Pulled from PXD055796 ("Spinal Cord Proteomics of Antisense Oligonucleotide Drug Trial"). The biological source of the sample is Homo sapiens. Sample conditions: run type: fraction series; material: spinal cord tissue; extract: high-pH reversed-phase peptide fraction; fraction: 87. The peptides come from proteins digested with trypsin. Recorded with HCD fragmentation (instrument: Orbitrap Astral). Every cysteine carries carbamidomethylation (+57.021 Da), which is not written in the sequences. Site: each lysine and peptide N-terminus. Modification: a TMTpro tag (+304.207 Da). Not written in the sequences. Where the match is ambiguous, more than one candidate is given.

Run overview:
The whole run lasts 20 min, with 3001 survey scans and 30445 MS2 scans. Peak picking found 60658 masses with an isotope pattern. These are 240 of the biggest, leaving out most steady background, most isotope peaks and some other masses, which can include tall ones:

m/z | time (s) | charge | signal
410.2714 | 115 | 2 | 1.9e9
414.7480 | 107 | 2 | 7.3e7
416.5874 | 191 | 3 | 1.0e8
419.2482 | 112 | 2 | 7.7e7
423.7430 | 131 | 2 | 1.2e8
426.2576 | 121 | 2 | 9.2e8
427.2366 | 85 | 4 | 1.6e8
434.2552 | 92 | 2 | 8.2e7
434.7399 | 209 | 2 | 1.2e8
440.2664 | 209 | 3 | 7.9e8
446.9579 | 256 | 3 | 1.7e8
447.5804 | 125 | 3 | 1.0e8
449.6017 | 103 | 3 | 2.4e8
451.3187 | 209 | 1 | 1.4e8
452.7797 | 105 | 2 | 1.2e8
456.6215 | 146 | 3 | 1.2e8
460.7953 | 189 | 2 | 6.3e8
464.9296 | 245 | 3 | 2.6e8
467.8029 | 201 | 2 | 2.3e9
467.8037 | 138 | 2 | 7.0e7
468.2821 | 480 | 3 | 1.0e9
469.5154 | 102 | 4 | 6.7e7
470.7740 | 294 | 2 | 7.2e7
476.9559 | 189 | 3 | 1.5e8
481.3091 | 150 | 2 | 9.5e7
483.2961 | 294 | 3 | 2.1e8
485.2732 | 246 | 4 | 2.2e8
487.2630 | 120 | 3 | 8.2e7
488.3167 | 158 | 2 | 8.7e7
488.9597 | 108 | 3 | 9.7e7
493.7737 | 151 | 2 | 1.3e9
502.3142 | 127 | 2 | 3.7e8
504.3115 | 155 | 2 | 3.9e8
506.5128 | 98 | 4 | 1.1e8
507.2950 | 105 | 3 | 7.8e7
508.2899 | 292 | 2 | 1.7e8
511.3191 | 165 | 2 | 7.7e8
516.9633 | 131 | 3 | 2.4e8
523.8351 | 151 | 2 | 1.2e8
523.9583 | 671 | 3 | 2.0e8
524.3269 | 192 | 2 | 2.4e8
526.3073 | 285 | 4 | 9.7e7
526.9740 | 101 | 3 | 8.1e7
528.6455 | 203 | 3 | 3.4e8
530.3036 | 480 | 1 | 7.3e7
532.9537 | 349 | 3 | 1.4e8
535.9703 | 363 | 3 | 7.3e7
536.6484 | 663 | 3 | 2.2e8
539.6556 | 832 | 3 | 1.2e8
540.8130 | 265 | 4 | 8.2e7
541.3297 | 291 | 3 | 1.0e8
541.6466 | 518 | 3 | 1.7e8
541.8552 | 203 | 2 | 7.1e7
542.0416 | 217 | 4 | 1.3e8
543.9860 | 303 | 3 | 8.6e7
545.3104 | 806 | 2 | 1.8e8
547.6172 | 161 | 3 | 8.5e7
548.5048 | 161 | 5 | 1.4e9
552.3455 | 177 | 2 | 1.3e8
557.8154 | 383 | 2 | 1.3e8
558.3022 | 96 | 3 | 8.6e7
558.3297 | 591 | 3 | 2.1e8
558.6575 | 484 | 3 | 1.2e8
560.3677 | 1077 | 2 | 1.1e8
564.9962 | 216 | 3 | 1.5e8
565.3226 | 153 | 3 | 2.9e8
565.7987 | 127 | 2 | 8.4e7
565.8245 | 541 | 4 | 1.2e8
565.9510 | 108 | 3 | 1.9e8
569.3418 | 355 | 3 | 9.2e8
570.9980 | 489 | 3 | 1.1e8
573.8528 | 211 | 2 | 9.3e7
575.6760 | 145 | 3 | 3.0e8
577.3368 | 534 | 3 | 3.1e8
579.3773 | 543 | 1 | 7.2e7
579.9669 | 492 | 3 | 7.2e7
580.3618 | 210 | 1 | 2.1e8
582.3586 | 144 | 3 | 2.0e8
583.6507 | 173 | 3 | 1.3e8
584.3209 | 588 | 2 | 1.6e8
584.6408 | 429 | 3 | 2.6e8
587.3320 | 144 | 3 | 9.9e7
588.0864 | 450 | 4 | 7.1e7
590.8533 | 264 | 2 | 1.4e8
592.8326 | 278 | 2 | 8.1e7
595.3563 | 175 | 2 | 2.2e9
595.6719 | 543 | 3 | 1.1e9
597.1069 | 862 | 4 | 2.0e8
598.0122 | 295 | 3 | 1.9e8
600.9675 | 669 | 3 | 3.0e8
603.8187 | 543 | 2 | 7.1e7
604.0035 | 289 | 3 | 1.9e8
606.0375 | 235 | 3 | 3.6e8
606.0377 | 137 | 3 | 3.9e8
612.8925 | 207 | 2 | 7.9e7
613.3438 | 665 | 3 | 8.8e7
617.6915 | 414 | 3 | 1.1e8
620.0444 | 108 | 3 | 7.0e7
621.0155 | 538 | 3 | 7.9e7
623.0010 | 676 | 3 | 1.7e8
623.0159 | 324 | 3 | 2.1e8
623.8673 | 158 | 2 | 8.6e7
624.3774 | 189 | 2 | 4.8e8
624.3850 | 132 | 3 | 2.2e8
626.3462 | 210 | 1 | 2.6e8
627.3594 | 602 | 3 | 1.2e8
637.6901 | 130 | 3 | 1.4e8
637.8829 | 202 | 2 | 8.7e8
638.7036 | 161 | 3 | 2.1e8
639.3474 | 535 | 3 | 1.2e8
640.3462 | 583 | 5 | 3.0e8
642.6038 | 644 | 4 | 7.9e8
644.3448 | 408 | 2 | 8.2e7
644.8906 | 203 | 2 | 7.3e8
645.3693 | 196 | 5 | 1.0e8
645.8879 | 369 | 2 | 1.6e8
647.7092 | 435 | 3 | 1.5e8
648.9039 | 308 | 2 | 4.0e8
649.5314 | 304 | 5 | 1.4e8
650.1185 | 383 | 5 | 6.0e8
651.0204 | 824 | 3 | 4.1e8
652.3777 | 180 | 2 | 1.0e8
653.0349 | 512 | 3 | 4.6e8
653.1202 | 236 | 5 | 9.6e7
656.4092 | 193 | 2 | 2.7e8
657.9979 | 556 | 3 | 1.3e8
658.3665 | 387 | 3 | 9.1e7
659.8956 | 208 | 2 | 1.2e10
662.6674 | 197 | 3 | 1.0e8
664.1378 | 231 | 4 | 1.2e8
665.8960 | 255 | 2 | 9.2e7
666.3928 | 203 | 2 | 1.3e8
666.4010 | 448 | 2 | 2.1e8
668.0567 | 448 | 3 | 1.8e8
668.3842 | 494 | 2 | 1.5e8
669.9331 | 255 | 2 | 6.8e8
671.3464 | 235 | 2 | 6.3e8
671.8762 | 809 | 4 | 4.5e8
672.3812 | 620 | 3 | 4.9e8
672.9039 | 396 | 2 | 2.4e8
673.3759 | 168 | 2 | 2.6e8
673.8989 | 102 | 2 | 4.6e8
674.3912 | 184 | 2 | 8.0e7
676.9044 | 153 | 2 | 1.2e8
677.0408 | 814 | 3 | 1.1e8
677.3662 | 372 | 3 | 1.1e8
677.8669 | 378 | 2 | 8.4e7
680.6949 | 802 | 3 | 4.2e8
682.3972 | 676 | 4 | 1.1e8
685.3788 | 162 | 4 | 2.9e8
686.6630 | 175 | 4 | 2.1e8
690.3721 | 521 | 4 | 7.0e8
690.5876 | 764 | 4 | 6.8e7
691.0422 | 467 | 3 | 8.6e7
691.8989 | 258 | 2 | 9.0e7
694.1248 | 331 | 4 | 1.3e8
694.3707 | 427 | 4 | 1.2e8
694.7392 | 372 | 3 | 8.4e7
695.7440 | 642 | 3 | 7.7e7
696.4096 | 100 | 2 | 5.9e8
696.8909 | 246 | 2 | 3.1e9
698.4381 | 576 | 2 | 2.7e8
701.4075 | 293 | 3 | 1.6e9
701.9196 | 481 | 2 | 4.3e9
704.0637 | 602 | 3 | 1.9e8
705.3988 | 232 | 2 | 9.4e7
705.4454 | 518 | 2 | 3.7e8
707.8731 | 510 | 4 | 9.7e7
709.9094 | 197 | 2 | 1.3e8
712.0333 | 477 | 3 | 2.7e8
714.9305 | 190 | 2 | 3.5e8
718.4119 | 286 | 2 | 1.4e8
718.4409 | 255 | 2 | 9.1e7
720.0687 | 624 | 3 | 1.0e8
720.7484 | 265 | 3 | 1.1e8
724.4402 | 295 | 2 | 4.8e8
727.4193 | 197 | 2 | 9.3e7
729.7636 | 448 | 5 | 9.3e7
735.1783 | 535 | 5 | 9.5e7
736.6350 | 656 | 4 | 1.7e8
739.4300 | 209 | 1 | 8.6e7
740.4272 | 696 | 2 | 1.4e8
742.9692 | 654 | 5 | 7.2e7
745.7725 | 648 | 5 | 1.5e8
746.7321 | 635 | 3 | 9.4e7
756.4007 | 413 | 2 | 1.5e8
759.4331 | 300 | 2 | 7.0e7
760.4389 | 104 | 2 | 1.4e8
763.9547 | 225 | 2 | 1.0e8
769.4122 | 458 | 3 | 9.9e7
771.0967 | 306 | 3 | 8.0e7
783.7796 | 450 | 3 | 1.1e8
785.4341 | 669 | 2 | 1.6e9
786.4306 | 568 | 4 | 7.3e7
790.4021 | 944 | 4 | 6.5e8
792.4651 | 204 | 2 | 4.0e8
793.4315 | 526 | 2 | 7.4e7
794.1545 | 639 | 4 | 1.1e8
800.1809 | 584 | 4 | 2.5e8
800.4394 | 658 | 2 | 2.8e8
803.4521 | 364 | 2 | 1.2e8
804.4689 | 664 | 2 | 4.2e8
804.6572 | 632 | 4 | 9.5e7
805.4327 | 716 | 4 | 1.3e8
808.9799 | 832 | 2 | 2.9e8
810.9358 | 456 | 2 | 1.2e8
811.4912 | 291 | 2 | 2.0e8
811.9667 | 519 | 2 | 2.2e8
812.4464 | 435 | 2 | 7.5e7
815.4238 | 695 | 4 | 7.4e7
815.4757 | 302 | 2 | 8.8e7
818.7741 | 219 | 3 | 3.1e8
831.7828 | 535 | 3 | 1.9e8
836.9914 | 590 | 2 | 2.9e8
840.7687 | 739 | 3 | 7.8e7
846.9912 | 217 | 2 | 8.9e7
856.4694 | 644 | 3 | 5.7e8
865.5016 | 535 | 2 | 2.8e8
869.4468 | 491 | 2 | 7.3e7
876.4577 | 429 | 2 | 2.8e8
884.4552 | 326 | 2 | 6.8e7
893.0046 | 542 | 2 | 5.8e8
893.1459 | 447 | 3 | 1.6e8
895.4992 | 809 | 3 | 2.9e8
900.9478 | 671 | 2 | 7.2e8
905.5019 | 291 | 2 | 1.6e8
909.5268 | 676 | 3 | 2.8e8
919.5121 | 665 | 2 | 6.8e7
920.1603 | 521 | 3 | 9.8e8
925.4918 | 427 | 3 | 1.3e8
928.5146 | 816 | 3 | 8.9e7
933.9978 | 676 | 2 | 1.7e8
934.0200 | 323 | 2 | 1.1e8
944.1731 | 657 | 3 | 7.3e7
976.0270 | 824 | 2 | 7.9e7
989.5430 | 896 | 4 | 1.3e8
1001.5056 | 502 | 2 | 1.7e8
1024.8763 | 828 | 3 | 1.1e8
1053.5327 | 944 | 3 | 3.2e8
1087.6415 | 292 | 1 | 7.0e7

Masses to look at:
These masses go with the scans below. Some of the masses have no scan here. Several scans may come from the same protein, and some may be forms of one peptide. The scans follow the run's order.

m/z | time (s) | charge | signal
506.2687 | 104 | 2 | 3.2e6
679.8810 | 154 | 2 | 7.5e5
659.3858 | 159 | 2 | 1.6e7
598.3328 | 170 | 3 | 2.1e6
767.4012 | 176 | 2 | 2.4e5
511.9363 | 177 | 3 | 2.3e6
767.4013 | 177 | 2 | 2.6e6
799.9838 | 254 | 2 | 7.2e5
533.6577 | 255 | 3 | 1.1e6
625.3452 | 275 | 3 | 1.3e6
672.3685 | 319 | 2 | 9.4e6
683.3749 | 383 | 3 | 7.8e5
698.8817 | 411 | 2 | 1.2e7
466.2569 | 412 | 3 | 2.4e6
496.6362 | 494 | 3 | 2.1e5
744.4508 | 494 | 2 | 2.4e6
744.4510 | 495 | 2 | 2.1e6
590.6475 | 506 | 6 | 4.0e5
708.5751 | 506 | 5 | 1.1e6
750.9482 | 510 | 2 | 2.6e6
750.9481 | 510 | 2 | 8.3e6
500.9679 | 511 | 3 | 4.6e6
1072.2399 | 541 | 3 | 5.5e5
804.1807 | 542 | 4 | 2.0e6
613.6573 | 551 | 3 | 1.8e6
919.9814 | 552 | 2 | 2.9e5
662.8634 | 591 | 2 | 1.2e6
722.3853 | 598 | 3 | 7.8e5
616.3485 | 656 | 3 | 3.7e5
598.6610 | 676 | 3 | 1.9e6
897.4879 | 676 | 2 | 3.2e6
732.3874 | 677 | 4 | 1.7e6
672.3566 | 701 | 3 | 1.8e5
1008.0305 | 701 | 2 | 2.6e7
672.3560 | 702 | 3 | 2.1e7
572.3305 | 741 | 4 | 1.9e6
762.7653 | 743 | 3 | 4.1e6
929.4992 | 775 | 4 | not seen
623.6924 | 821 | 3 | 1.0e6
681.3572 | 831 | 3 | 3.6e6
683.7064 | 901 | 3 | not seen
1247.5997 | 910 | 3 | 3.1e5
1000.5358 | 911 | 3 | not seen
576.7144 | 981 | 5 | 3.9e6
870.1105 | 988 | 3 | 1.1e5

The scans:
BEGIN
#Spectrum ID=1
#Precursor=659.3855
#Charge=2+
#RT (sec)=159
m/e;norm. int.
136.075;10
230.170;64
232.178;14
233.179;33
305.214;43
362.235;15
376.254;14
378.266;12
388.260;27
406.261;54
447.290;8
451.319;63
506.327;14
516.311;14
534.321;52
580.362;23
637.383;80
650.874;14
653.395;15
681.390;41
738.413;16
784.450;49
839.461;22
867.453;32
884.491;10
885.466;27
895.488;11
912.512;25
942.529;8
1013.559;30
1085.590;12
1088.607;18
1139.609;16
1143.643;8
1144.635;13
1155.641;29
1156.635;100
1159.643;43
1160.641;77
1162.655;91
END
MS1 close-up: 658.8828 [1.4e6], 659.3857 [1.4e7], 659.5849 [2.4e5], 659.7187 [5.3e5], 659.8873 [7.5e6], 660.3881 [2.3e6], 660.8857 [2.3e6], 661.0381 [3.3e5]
Fragment matches:
y1 451.319
y2 580.362
y3 637.383
y6 942.529
b1 376.254
b2 447.290
b4 681.390
b5 738.413
b6 867.453
a4 653.395
a6 839.461
p-NH3²⁺ 650.874
immonium Y 136.075
whole tag 305.214
Proposed sequence: AAAYGEK 0.95

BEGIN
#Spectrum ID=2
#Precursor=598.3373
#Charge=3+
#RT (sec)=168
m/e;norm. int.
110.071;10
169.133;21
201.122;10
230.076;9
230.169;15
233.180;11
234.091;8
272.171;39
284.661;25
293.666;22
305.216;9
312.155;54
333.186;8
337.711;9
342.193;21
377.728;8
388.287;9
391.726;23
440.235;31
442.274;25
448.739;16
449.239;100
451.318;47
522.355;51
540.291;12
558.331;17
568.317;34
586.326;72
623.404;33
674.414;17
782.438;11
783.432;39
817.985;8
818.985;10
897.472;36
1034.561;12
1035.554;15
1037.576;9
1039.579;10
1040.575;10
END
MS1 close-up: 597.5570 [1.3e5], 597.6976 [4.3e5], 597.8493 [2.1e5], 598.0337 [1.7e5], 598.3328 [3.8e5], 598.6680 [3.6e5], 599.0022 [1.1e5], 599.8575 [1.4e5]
Fragment matches:
y4 442.274
whole tag 305.216
Proposed sequence: QSPASPPPLGGGAPVR selected as M+1 0.55

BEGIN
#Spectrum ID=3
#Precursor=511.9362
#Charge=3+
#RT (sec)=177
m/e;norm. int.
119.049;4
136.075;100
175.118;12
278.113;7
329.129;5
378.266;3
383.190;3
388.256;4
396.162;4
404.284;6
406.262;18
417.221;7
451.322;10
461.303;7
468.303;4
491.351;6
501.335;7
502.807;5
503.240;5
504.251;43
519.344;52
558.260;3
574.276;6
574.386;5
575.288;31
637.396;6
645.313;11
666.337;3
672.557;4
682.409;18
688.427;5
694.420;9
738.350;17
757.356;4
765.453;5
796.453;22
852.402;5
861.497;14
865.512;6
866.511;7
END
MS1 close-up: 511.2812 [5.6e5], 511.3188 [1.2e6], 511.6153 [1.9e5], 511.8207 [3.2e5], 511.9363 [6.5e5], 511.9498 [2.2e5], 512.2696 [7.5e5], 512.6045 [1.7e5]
Fragment matches:
y1 175.118
y3 417.221
y4 504.251
y5 575.288
y6 738.350
y7 852.402
b1 406.262
b2 519.344
b3 682.409
b4 796.453
y5-NH3 558.260
b2-H2O 501.335
a1 378.266
a2 491.351
int YN 278.113
immonium Y 136.075
Proposed sequence: TLYNYASNQR 0.99

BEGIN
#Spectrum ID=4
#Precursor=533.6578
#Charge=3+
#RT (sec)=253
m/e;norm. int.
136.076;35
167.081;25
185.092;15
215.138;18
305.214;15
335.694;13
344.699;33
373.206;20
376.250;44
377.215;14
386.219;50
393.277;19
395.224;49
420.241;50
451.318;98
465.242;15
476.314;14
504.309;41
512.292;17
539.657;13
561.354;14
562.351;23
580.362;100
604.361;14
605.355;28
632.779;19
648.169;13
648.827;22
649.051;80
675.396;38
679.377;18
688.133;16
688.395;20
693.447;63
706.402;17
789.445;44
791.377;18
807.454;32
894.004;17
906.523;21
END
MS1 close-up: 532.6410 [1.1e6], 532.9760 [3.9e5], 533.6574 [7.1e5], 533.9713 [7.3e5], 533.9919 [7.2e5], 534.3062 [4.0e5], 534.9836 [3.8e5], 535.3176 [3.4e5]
Fragment matches:
y1 451.318
y2 580.362
y3 693.447
b1 376.250
b2 504.309
b3 605.355
b4 706.402
b5 807.454
b6 906.523
y2-H2O 562.351
b4-H2O 688.395
b5-H2O 789.445
a2 476.314
whole tag 305.214
Proposed sequence: AQTTTVLEK 0.99

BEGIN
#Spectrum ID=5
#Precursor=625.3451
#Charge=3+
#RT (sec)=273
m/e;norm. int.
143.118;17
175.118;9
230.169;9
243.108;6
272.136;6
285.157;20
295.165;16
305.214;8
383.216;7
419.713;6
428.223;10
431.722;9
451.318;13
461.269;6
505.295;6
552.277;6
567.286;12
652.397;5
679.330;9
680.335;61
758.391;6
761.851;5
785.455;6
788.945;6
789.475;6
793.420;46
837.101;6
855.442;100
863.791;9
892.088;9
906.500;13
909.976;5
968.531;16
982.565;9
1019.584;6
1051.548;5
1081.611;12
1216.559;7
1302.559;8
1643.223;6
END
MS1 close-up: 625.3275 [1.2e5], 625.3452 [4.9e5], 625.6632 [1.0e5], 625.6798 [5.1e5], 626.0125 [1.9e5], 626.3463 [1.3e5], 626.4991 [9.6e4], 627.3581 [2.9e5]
Fragment matches:
y1 175.118
y6 758.391
y7 855.442
y7²⁺ 428.223
y8 968.531
y9 1081.611
b2 552.277
b3 680.335
b4 793.420
b5 906.500
b6 1019.584
y2-NH3 272.136
y7-NH3²⁺ 419.713
int QN 243.108
int PQNQV 567.286
whole tag 305.214
Proposed sequence: SCQIIIPQNQVNR 0.99

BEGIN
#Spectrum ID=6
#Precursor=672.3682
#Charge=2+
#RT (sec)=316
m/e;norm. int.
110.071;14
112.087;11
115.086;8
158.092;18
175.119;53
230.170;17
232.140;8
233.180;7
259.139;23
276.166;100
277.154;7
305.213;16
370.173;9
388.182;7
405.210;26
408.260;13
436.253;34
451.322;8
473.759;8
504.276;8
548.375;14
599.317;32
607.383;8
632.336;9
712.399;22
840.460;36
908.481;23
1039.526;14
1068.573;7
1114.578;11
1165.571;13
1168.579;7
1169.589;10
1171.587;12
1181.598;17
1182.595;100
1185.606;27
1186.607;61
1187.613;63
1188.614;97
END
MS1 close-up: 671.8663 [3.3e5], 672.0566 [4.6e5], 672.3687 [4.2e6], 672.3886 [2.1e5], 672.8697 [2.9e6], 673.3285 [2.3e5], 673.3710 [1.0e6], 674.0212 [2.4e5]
Fragment matches:
y1 175.119
y2 276.166
y3 405.210
y4 504.276
y5 632.336
y7 908.481
b1 436.253
b2 599.317
b3 712.399
b4 840.460
b6 1068.573
y1-NH3 158.092
y2-NH3 259.139
y3-NH3 388.182
a1 408.260
int YL 277.154
immonium R-NH3 112.087
whole tag 305.213
Proposed sequence: MYLQVETR 0.99

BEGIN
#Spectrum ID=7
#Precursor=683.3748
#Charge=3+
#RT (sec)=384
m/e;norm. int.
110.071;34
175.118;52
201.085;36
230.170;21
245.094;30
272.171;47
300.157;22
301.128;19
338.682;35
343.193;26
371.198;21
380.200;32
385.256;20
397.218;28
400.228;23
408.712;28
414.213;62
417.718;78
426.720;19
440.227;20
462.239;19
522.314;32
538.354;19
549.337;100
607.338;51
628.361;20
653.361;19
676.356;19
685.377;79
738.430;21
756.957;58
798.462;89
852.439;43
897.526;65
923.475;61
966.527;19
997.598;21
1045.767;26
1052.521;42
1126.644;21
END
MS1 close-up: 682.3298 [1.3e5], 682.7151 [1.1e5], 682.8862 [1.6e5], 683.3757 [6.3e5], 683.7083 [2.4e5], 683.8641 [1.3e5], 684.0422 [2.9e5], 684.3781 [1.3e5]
Fragment matches:
y1 175.118
y2 272.171
y3 385.256
y4 522.314
y5 685.377
y5²⁺ 343.193
y6 798.462
y7 897.526
b3 607.338
b6 852.439
b7 923.475
b8 1052.521
b4-H2O 676.356
int AE 201.085
int AEV 300.157
int YH 301.128
int LYH 414.213
immonium H 110.071
Proposed sequence: TSNSTGAEVVLYHLPR 0.99

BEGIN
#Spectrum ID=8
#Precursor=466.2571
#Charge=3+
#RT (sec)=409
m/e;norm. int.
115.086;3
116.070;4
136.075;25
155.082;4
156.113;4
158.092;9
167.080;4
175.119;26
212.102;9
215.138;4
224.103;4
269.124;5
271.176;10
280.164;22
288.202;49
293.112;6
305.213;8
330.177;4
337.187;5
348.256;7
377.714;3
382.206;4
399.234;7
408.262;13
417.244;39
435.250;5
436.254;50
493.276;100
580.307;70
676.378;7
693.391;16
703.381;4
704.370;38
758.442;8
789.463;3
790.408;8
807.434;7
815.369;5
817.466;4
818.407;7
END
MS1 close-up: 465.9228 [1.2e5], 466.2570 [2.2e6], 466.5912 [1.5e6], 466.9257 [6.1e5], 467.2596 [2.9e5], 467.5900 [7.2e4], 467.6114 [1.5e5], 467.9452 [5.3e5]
Fragment matches:
y1 175.119
y2 288.202
y3 417.244
y4 580.307
y5 693.391
y6 807.434
b1 436.254
b2 493.276
b4 704.370
y1-NH3 158.092
y2-NH3 271.176
y3-H2O 399.234
y6-NH3 790.408
a1 408.262
a4 676.378
int GP 155.082
int PN 212.102
int GPN 269.124
int YE 293.112
int GPNI 382.206
immonium Y 136.075
whole tag 305.213
Proposed sequence: MGPNIYELR 0.99

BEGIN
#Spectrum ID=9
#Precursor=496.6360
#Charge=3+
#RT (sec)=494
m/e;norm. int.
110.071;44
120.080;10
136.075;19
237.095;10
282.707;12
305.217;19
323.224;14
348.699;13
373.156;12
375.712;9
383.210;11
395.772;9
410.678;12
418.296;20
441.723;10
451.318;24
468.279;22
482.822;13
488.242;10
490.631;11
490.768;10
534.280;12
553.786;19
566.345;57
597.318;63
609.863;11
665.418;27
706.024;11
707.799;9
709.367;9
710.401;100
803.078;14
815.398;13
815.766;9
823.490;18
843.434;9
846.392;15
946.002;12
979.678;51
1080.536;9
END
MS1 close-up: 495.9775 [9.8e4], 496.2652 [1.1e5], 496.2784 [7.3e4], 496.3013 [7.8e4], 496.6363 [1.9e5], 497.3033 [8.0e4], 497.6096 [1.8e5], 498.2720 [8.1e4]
Fragment matches:
y1 451.318
y2 566.345
y3 665.418
b1 468.279
b2 597.318
b3 710.401
b4 823.490
p-H2O³⁺ 490.631
immonium Y 136.075
Proposed sequence: YELIVDK 0.98

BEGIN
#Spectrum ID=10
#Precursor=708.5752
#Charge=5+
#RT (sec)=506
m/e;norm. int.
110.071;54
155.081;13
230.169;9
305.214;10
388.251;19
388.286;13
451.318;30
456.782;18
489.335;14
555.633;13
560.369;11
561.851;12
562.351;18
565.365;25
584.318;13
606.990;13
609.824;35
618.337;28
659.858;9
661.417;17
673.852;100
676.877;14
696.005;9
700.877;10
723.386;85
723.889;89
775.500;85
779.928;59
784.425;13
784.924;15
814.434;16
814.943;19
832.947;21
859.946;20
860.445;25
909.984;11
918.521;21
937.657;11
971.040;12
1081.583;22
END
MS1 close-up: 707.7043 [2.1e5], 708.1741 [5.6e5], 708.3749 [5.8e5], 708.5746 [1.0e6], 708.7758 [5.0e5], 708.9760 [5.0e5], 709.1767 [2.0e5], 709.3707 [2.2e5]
Fragment matches:
y1 451.318
y2 565.365
y4 775.500
y4²⁺ 388.251
y5²⁺ 456.782
y7²⁺ 561.851
y9²⁺ 676.877
y11²⁺ 784.425
y12²⁺ 832.947
y12³⁺ 555.633
y14²⁺ 909.984
y14³⁺ 606.990
b2 489.335
b3 560.369
b4 661.417
b6 918.521
b7 1081.583
b8²⁺ 609.824
b9²⁺ 673.852
b10²⁺ 723.386
b11²⁺ 779.928
b12²⁺ 859.946
int PG 155.081
immonium H 110.071
whole tag 305.214
y7²⁺ 13C 562.351
b10²⁺ 13C 723.889
y11²⁺ 13C 784.924
b12²⁺ 13C 860.445
Proposed sequence: LAATEQYHQVLCPGPSQDDPLHPLNK selected as M+2 0.99

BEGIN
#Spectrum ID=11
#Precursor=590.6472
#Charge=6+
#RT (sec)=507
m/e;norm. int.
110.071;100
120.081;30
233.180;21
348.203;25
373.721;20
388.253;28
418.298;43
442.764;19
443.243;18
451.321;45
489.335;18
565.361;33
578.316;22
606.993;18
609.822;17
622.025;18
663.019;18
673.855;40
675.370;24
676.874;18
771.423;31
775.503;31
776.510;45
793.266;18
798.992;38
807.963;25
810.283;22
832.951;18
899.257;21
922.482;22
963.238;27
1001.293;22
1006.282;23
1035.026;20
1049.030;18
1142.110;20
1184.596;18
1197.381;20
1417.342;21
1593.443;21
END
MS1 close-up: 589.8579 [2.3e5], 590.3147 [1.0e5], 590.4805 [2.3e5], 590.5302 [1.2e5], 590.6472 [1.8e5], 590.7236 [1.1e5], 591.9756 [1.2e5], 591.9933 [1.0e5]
Fragment matches:
y1 451.321
y2 565.361
y4 775.503
y4²⁺ 388.253
y9²⁺ 676.874
y12²⁺ 832.951
y14³⁺ 606.993
b1 418.298
b2 489.335
b8²⁺ 609.822
b9²⁺ 673.855
b11-NH3²⁺ 771.423
int PLH 348.203
immonium H 110.071
y4 13C 776.510
Proposed sequence: LAATEQYHQVLCPGPSQDDPLHPLNK selected as M+2 0.90

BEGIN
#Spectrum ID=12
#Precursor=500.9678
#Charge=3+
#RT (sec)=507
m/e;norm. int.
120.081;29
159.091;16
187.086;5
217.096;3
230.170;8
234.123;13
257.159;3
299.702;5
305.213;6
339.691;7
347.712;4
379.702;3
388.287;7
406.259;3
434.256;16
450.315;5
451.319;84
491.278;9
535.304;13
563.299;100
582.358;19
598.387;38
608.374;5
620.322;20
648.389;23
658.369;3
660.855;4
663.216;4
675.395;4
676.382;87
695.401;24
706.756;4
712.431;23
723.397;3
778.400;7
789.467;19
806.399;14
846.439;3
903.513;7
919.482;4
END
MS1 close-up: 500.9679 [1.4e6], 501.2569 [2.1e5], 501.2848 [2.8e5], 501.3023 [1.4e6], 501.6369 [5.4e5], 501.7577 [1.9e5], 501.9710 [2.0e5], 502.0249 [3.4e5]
Fragment matches:
y1 451.319
y2 598.387
y2²⁺ 299.702
y3 712.431
b1 434.256
b2 563.299
b3 676.382
b4 789.467
b5 903.513
y3-NH3 695.401
b3-H2O 658.369
a1 406.259
a2 535.304
a3 648.389
immonium F 120.081
whole tag 305.213
Proposed sequence: EELINFK 0.98

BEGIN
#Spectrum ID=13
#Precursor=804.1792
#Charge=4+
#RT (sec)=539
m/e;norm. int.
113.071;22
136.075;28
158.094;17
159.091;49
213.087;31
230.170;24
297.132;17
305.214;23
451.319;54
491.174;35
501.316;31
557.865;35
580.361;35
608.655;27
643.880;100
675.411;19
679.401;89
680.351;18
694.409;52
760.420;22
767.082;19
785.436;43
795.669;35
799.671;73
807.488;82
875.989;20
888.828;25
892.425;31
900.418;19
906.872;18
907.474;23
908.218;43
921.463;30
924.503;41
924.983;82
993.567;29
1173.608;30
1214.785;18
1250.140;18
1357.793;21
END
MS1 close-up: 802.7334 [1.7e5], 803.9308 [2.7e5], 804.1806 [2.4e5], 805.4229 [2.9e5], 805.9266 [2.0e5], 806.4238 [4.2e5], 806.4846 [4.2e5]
Fragment matches:
y1 451.319
y2 580.361
y3 694.409
y4 807.488
y5 993.567
b3²⁺ 501.316
b6²⁺ 643.880
b7 1357.793
b7²⁺ 679.401
b9²⁺ 785.436
b18³⁺ 921.463
p-NH3⁴⁺ 799.671
int PD 213.087
int PDYD 491.174
immonium Y 136.075
immonium W 159.091
whole tag 305.214
Proposed sequence: KYTLGDAPDYDRSQ(deam)WLNEK selected as M+1 0.75 or KYTLGDAPDYDRSQWLNEK selected as M+2 0.10
The extra dalton could be deamidation or an isotope peak.

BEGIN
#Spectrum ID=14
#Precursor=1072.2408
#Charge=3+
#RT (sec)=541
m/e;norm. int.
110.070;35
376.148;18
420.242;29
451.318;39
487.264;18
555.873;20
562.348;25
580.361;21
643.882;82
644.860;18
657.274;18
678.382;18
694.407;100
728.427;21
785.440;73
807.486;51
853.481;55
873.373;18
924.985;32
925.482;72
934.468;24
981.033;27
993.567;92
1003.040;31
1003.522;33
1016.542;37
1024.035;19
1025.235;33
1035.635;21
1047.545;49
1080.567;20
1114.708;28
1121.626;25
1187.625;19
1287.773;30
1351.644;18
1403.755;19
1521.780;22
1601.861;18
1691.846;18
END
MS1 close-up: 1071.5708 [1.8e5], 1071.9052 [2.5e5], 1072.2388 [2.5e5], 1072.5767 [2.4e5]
Fragment matches:
y1 451.318
y2 580.361
y3 694.407
y4 807.486
y5 993.567
b4 1114.708
b6²⁺ 643.882
b9²⁺ 785.440
y2-H2O 562.348
int PDY 376.148
Proposed sequence: KYTLGDAPDYDRSQ(deam)WLNEK selected as M+2 0.80 or KYTLGDAPDYDRSQWLNEK selected as M+3 0.10
The extra dalton could be deamidation or an isotope peak.

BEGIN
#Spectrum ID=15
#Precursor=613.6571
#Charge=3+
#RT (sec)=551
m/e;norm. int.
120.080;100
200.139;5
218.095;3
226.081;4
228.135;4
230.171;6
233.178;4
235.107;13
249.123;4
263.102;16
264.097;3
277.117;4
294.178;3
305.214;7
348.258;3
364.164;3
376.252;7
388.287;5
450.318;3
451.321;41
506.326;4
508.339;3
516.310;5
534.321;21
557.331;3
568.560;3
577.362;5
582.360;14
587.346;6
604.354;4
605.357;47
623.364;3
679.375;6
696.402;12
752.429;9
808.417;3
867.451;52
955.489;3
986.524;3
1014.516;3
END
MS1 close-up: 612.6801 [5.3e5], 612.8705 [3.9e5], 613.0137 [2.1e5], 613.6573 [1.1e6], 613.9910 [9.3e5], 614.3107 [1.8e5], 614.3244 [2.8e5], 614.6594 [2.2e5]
Fragment matches:
y1 451.321
y2 582.360
y3 696.402
b1 376.252
b3 534.321
b4 605.357
b5 752.429
b6 867.451
b7 1014.516
y3-NH3 679.375
y4-NH3 808.417
y5-NH3 955.489
b3-H2O 516.310
b4-H2O 587.346
a1 348.258
a3 506.326
a4 577.362
a7 986.524
int FD-CO 235.107
int FE-CO 249.123
int FD 263.102
int FE 277.117
immonium F 120.080
whole tag 305.214
Proposed sequence: AGTAFDFENMK 0.99

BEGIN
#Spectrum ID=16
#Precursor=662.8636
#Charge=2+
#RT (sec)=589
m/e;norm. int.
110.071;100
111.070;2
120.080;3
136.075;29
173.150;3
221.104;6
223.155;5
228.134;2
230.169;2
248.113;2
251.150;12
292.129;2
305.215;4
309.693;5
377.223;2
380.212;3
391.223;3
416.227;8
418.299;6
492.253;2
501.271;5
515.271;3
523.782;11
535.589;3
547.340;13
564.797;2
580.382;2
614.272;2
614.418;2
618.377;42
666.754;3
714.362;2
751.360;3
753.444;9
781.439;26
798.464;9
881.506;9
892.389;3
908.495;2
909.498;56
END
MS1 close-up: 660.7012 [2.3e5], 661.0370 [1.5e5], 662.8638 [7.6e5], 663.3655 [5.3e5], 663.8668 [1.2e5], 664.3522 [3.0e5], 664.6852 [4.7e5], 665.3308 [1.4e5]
Fragment matches:
y3 416.227
b1 418.299
b2 547.340
b3 618.377
b4 781.439
b5 909.498
b6²⁺ 523.782
b6-NH3²⁺ 515.271
a4 753.444
a5 881.506
int HL-CO 223.155
int HL 251.150
int YQ 292.129
immonium H 110.071
immonium F 120.080
immonium Y 136.075
whole tag 305.215
Proposed sequence: LEAYQHLF 0.98

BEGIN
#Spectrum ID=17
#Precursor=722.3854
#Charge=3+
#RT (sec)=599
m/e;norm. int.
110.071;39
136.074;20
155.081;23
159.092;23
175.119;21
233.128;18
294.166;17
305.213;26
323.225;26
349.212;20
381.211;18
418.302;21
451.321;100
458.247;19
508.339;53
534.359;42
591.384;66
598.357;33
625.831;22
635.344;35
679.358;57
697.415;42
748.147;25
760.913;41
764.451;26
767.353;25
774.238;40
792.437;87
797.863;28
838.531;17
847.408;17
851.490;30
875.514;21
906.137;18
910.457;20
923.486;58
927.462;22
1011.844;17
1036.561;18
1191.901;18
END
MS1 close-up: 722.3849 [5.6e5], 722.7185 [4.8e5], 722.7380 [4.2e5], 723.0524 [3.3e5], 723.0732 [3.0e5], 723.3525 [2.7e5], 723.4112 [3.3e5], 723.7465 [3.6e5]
Fragment matches:
y1 451.321
y2 598.357
y3²⁺ 381.211
y5²⁺ 458.247
b4 679.358
b5 792.437
b6 923.486
b7 1036.561
y2-CH4SO 534.359
y3-CH4SO 697.415
y3-CH4SO²⁺ 349.212
y5-CH4SO 851.490
a5 764.451
immonium Y 136.074
whole tag 305.213
Proposed sequence: ETSGLMLDVGPYM(ox)K 0.99

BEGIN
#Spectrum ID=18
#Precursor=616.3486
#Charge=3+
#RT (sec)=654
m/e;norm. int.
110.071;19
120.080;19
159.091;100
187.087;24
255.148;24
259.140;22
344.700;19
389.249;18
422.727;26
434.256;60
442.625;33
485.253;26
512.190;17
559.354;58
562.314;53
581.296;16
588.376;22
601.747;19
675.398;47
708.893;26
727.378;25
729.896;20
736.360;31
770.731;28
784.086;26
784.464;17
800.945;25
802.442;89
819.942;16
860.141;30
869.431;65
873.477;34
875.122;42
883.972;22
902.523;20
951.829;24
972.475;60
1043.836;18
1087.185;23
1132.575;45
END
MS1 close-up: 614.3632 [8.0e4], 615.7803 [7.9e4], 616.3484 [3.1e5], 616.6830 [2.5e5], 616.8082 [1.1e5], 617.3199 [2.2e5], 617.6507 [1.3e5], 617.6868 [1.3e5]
Fragment matches:
y3 389.249
y5 559.354
y6²⁺ 344.700
y7 802.442
y8 873.477
b1 434.256
b2 562.314
b3 675.398
y2-NH3 259.140
int WLAN 485.253
immonium W 159.091
Proposed sequence: EQLWLANEGLITR 0.99

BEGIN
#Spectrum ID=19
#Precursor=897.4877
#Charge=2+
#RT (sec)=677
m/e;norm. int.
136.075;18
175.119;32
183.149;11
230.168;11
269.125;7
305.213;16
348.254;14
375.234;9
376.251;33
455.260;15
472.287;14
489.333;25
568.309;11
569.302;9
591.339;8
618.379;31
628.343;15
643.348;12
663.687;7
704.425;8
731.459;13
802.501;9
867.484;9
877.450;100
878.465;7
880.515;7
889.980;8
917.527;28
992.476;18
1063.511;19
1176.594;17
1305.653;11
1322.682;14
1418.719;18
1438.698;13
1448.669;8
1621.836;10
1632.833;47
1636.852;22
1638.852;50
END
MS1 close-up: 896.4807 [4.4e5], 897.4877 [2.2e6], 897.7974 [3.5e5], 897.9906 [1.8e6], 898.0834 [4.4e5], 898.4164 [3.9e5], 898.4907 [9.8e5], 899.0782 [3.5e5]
Fragment matches:
y1 175.119
y3 375.234
y4 472.287
y6 643.348
y8 877.450
y9 992.476
y10 1063.511
y11 1176.594
y12 1305.653
y13 1418.719
b1 376.251
b2 489.333
b3 618.379
b4 731.459
b5 802.501
b6 917.527
b10 1322.682
y4-NH3 455.260
y5-NH3 569.302
a1 348.254
int GNP 269.125
whole tag 305.213
Proposed sequence: ALEIADFSGNPLSR 0.99

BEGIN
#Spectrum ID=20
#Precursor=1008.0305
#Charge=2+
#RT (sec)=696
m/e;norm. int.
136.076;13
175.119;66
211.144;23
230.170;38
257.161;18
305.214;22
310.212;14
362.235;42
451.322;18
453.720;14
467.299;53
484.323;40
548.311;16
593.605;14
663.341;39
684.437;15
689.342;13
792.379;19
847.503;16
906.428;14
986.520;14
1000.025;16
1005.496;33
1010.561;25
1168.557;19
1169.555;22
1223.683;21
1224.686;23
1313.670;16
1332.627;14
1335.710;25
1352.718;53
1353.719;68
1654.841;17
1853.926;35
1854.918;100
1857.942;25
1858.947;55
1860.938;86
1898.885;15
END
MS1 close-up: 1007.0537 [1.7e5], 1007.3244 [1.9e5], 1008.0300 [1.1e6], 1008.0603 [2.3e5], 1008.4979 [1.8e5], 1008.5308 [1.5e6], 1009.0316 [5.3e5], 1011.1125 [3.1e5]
Fragment matches:
y1 175.119
y4 484.323
y6 684.437
y7 847.503
y8 1010.561
y10 1223.683
y11 1352.718
b1 362.235
b2 548.311
b3 663.341
b4 792.379
b5 906.428
b6 1005.496
b7 1168.557
y2-NH3 257.161
y4-NH3 467.299
int PL 211.144
int VPL 310.212
immonium Y 136.076
whole tag 305.214
b7 13C 1169.555
y10 13C 1224.686
y11 13C 1353.719
Proposed sequence: GWDENVYYTVPLVR 0.99

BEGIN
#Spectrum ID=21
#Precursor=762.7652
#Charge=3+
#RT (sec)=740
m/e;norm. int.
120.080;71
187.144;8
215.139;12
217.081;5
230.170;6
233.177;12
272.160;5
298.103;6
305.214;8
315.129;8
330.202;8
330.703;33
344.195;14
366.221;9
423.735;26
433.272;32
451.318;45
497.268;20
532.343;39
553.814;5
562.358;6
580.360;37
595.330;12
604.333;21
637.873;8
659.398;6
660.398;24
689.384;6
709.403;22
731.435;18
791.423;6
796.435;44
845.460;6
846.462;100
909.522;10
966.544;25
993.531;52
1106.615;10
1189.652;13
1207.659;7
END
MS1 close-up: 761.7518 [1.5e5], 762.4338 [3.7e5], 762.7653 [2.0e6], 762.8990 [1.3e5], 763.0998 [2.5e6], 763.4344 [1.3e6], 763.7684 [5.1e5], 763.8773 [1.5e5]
Fragment matches:
y1 451.318
y2 580.360
y3 709.403
y4 796.435
y5 909.522
y6 966.544
b1 433.272
b2 532.343
b3 660.398
b4 731.435
b5 846.462
b6 993.531
b7 1106.615
b8 1207.659
b8-H2O 1189.652
int IT-CO 187.144
int IT 215.139
int SE 217.081
int TLG 272.160
int QAD 315.129
immonium F 120.080
whole tag 305.214
Proposed sequence: QVQADFITLGLSEEK 0.99

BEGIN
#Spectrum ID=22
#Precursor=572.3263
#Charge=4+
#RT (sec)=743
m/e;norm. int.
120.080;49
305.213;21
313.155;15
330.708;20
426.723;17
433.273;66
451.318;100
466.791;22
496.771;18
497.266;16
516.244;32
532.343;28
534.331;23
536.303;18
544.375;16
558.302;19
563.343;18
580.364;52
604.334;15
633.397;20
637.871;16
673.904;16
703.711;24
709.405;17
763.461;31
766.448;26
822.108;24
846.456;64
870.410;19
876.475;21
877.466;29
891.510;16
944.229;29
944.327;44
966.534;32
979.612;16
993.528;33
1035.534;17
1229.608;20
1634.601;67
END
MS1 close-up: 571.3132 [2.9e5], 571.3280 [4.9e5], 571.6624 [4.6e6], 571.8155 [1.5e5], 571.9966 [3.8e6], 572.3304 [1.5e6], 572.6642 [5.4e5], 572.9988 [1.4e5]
The same neutral mass as scan 21, in a different charge state and at about the same time. Recurring here: that scan's b1, b2, b5, b6, y1, y2, y3 and y6.
Fragment matches:
y1 451.318
y2 580.364
y3 709.405
y6 966.534
b1 433.273
b2 532.343
b5 846.456
b6 993.528
y2-NH3 563.343
y5-H2O 891.510
immonium F 120.080
whole tag 305.213
Proposed sequence: QVQADFITLGLSEEK 0.99

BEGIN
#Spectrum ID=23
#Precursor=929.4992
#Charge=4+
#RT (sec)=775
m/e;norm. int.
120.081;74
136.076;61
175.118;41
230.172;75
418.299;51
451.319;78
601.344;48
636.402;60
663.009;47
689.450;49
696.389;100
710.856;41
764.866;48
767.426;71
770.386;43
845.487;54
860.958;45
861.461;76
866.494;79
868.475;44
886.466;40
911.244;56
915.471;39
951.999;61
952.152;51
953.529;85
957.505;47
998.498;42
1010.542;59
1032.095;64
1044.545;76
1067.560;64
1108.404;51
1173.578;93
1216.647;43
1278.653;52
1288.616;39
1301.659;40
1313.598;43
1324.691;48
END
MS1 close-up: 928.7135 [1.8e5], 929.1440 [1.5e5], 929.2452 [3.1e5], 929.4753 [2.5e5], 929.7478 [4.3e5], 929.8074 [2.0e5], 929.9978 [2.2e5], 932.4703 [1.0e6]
Fragment matches:
y1 175.118
y5 601.344
y8 957.505
y9 1044.545
y10 1173.578
y11 1288.616
y12²⁺ 860.958
y15²⁺ 1067.560
b1 418.299
b3 696.389
b4 767.426
b5 866.494
b6 953.529
b7 1010.542
immonium Y 136.076
y12²⁺ 13C 861.461
Proposed sequence: IYDAVSGIDTQIIYHKDESENLLNQAR selected as M+1 0.98

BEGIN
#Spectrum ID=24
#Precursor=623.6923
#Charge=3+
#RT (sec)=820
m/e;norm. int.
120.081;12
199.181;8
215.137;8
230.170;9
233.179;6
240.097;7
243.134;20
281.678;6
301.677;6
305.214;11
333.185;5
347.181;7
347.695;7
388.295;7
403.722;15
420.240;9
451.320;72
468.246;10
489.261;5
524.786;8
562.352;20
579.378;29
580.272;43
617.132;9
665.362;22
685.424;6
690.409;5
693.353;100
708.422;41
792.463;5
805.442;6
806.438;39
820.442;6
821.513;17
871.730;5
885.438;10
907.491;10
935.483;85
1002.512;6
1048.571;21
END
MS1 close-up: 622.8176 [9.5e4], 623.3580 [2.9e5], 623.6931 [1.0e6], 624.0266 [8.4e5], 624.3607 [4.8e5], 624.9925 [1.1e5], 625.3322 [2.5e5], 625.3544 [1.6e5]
Fragment matches:
y1 451.320
y2 579.378
y3 708.422
y4 821.513
b1 420.240
b2 580.272
b3 693.353
b4 806.438
b5 935.483
b6 1048.571
y2-NH3 562.352
y2-NH3²⁺ 281.678
y3-H2O 690.409
a3 665.362
a5 907.491
int LE-CO 215.137
int LE 243.134
whole tag 305.214
Proposed sequence: DCLLELIEQK 0.99

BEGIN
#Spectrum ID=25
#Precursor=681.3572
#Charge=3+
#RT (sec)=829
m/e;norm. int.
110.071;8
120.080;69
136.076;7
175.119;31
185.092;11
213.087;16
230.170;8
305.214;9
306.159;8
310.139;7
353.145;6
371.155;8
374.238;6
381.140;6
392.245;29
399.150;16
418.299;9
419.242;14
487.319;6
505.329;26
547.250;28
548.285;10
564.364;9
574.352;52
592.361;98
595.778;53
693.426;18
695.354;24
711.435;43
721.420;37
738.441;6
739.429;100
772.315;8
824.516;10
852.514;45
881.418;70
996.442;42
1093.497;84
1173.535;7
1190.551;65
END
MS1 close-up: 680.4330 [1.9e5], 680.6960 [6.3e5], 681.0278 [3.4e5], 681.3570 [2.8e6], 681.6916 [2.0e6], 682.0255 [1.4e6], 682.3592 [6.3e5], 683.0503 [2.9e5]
Fragment matches:
y1 175.119
y2 306.159
y3 419.242
y4 548.285
y5 695.354
y7 881.418
y8 996.442
y9 1093.497
y9²⁺ 547.250
y10 1190.551
y10²⁺ 595.778
b1 392.245
b2 505.329
b3 592.361
b4 739.429
b5 852.514
b2-H2O 487.319
b3-H2O 574.352
b4-H2O 721.420
a3 564.364
a4 711.435
a5 824.516
int PD-CO 185.092
int PD 213.087
int PPD 310.139
int PDGE 399.150
immonium F 120.080
whole tag 305.214
Proposed sequence: SISFIPPDGEFELMR 0.99

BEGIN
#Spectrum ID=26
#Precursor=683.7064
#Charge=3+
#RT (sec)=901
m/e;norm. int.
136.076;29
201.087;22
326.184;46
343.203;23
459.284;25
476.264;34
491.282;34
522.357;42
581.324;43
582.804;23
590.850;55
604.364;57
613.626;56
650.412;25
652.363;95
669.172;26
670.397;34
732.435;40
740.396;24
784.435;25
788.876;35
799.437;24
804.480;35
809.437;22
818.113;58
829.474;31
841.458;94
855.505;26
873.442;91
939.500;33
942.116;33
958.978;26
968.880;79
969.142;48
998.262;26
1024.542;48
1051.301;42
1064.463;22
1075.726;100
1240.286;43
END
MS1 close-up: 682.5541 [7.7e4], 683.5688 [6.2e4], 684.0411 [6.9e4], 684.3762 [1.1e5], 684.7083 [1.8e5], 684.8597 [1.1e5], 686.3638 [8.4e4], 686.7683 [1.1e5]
Fragment matches:
y3 343.203
y6 670.397
y7 799.437
b2 581.324
b3 652.363
y3-NH3 326.184
Proposed sequence: FEAWLAEVEGR(cit)LPAR 0.30

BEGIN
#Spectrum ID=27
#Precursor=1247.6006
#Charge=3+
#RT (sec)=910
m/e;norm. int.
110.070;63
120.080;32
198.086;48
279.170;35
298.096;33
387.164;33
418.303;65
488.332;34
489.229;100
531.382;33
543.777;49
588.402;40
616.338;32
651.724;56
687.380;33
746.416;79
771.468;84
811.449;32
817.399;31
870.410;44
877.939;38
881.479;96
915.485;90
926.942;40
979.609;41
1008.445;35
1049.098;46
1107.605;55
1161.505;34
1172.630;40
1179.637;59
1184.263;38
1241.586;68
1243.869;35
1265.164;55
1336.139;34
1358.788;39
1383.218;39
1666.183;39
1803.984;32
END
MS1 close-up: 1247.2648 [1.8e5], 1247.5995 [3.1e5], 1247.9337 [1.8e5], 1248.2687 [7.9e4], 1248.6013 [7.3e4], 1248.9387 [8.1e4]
Fragment matches:
y5 489.229
b1 418.303
b2 531.382
b6 979.609
b9 1358.788
b13-H2O²⁺ 915.485
p-NH3³⁺ 1241.586
immonium H 110.070
immonium F 120.080
Proposed sequence: LITSFLELHCLESPTELSQSSDSEAGDPASQS selected as M+1 0.60

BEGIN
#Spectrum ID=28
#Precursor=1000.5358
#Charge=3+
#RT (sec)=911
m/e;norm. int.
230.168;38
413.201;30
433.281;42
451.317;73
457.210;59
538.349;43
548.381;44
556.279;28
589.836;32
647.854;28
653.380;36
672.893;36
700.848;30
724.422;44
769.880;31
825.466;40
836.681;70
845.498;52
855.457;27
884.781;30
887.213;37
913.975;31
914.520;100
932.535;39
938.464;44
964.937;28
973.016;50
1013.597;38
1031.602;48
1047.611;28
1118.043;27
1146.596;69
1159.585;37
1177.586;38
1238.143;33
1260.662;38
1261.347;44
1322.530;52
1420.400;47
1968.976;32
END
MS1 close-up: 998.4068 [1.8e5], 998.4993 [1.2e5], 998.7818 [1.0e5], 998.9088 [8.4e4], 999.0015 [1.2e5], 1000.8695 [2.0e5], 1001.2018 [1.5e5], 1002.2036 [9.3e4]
Fragment matches:
y1 451.317
y2 538.349
y3 653.380
y4 724.422
y5 825.466
y16 1968.976
b1 433.281
b5 845.498
b6 932.535
b7 1031.602
b6-H2O 914.520
b7-H2O 1013.597
int PLMD 457.210
int PLMDV 556.279
Proposed sequence: QALDLSVPLMDVGETAMVTADSK 0.90

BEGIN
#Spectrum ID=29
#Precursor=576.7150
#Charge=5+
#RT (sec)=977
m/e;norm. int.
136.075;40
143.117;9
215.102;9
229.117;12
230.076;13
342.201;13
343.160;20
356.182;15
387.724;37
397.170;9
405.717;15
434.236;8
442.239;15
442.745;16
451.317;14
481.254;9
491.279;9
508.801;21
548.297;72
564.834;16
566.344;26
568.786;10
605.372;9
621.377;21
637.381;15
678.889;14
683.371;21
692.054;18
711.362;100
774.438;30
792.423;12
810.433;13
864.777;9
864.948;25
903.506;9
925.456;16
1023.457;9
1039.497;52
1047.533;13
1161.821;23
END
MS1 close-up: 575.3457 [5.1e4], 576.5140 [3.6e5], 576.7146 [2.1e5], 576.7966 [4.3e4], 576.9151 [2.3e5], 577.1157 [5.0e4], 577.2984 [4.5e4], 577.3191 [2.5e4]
Fragment matches:
y1 451.317
y2 566.344
y3 637.381
y4 774.438
y4²⁺ 387.724
y7²⁺ 564.834
y8²⁺ 621.377
y9²⁺ 678.889
b2 491.279
b3 548.297
b4 711.362
b5 810.433
b6 925.456
b7 1039.497
y5-H2O²⁺ 442.745
b5-H2O 792.423
int VD 215.102
int DL 229.117
int DN 230.076
int DLL 342.201
int DNL 343.160
immonium Y 136.075
Proposed sequence: ADGYVDNLAEAVDLLLQHADK selected as M+1 0.99

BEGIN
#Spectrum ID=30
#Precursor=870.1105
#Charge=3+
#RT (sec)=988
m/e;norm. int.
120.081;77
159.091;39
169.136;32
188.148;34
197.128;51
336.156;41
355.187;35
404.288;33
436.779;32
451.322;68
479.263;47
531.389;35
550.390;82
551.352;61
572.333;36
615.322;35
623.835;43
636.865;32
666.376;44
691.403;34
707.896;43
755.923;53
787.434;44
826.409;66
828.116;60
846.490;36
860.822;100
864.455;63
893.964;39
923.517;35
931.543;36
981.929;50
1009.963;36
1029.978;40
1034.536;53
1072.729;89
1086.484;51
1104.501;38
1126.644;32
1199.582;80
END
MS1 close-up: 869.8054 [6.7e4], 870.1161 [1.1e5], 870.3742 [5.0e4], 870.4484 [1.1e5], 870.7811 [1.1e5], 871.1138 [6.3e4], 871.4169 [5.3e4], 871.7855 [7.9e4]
Fragment matches:
y1 451.322
y2 550.390
b1 404.288
b2 551.352
b3 666.376
b4 826.409
b6 1086.484
b7 1199.582
p-NH3³⁺ 864.455
immonium F 120.081
Proposed sequence: VFDCMELVMDELQGSVK 0.99

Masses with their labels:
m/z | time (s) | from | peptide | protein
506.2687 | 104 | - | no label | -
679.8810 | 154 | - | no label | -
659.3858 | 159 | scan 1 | AAAYGEK | HEATR1
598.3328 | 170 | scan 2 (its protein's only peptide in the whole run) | QSPASPPPLGGGAPVR selected as M+1 (uncertain) | SCRIB, if the peptide is right (rests on one peptide)
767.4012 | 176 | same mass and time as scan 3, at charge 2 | TLYNYASNQR | IQGAP1 (or a close relative)
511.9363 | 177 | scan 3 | TLYNYASNQR | IQGAP1 (or a close relative)
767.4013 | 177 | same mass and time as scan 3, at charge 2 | TLYNYASNQR | IQGAP1 (or a close relative)
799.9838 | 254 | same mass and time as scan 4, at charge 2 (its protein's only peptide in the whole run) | AQTTTVLEK | ITGAX (rests on one peptide)
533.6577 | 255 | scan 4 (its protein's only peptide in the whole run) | AQTTTVLEK | ITGAX (rests on one peptide)
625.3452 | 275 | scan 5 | SCQIIIPQNQVNR | GDI1 (or a close relative)
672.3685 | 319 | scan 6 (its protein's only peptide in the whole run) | MYLQVETR | CYBC1 (rests on one peptide)
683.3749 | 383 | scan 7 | TSNSTGAEVVLYHLPR | RMC1
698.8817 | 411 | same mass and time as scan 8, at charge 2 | MGPNIYELR | NIPSNAP1
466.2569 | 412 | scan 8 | MGPNIYELR | NIPSNAP1
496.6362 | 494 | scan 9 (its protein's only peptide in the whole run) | YELIVDK | LAMA4 (rests on one peptide)
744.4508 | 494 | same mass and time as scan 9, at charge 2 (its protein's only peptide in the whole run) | YELIVDK | LAMA4 (rests on one peptide)
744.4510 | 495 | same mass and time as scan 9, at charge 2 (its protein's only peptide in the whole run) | YELIVDK | LAMA4 (rests on one peptide)
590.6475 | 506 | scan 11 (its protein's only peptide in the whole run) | LAATEQYHQVLCPGPSQDDPLHPLNK selected as M+2 | SMYD5 (rests on one peptide)
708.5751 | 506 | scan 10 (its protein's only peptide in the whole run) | LAATEQYHQVLCPGPSQDDPLHPLNK selected as M+2 | SMYD5 (rests on one peptide)
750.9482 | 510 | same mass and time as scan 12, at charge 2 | EELINFK | SNX5
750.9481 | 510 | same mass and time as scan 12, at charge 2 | EELINFK | SNX5
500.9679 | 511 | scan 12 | EELINFK | SNX5
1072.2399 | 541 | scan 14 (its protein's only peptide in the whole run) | KYTLGDAPDYDRSQ(deam)WLNEK selected as M+2 (uncertain) | GSTM5 (rests on one peptide)
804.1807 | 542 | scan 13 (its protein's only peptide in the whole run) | KYTLGDAPDYDRSQ(deam)WLNEK selected as M+1 (uncertain) | GSTM5 (rests on one peptide)
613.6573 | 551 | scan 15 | AGTAFDFENMK | GDI1
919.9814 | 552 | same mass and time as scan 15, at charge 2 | AGTAFDFENMK | GDI1
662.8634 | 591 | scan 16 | LEAYQHLF | IQGAP1 (or a close relative)
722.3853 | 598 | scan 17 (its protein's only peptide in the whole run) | ETSGLMLDVGPYM(ox)K | LHPP (rests on one peptide)
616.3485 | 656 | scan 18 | EQLWLANEGLITR | IQGAP1
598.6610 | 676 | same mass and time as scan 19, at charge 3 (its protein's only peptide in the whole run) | ALEIADFSGNPLSR | SCRIB (rests on one peptide)
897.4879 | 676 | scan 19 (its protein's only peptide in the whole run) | ALEIADFSGNPLSR | SCRIB (rests on one peptide)
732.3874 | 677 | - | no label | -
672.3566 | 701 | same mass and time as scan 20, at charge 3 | GWDENVYYTVPLVR | NIPSNAP1
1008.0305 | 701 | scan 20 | GWDENVYYTVPLVR | NIPSNAP1
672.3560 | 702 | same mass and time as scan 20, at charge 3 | GWDENVYYTVPLVR | NIPSNAP1
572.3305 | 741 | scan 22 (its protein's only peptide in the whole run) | QVQADFITLGLSEEK | COMMD7 (rests on one peptide)
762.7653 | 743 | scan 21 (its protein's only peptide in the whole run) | QVQADFITLGLSEEK | COMMD7 (rests on one peptide)
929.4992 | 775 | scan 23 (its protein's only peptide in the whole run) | IYDAVSGIDTQIIYHKDESENLLNQAR selected as M+1 | LAMA4 (rests on one peptide)
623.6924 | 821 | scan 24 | DCLLELIEQK | QNG1
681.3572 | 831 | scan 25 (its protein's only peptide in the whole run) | SISFIPPDGEFELMR | AP2M1 (rests on one peptide)
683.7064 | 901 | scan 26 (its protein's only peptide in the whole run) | FEAWLAEVEGR(cit)LPAR (only a guess) | FNBP1, if the peptide is right (rests on one peptide)
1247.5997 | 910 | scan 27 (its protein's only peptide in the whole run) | LITSFLELHCLESPTELSQSSDSEAGDPASQS selected as M+1 (uncertain) | CYBC1, if the peptide is right (rests on one peptide)
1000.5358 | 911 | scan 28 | QALDLSVPLMDVGETAMVTADSK | FKBP8
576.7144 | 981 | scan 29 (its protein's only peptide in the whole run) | ADGYVDNLAEAVDLLLQHADK selected as M+1 | LHPP (rests on one peptide)
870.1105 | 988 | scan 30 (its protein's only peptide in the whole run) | VFDCMELVMDELQGSVK | DSN1 (rests on one peptide)

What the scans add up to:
- Scans 3, 16 and 18: 3 peptides of Ras GTPase-activating-like protein IQGAP1 (IQGAP1, P46940). These scans cover residues 739-751, 969-976 and 1008-1017 of its 1657 residues. 2 of the peptides could also come from a close relative.
- Scans 5 and 15: 2 peptides of Rab GDP dissociation inhibitor alpha (GDI1, P31150). These scans cover residues 316-328 and 425-435 of its 447 residues. 1 of the peptides could also come from a close relative.
- Scans 8 and 20: 2 peptides of Protein NipSnap homolog 1 (NIPSNAP1, Q9BPW8). These scans cover residues 180-188 and 255-268 of its 284 residues.
- Scans 9 and 23: 2 peptides of Laminin subunit alpha-4 (LAMA4, Q16363). These scans cover residues 651-677 and 1324-1330 of its 1823 residues.
- Scans 17 and 29: 2 peptides of Phospholysine phosphohistidine inorganic pyrophosphate phosphatase (LHPP, Q9H008). These scans cover residues 161-174 and 250-270 of its 270 residues.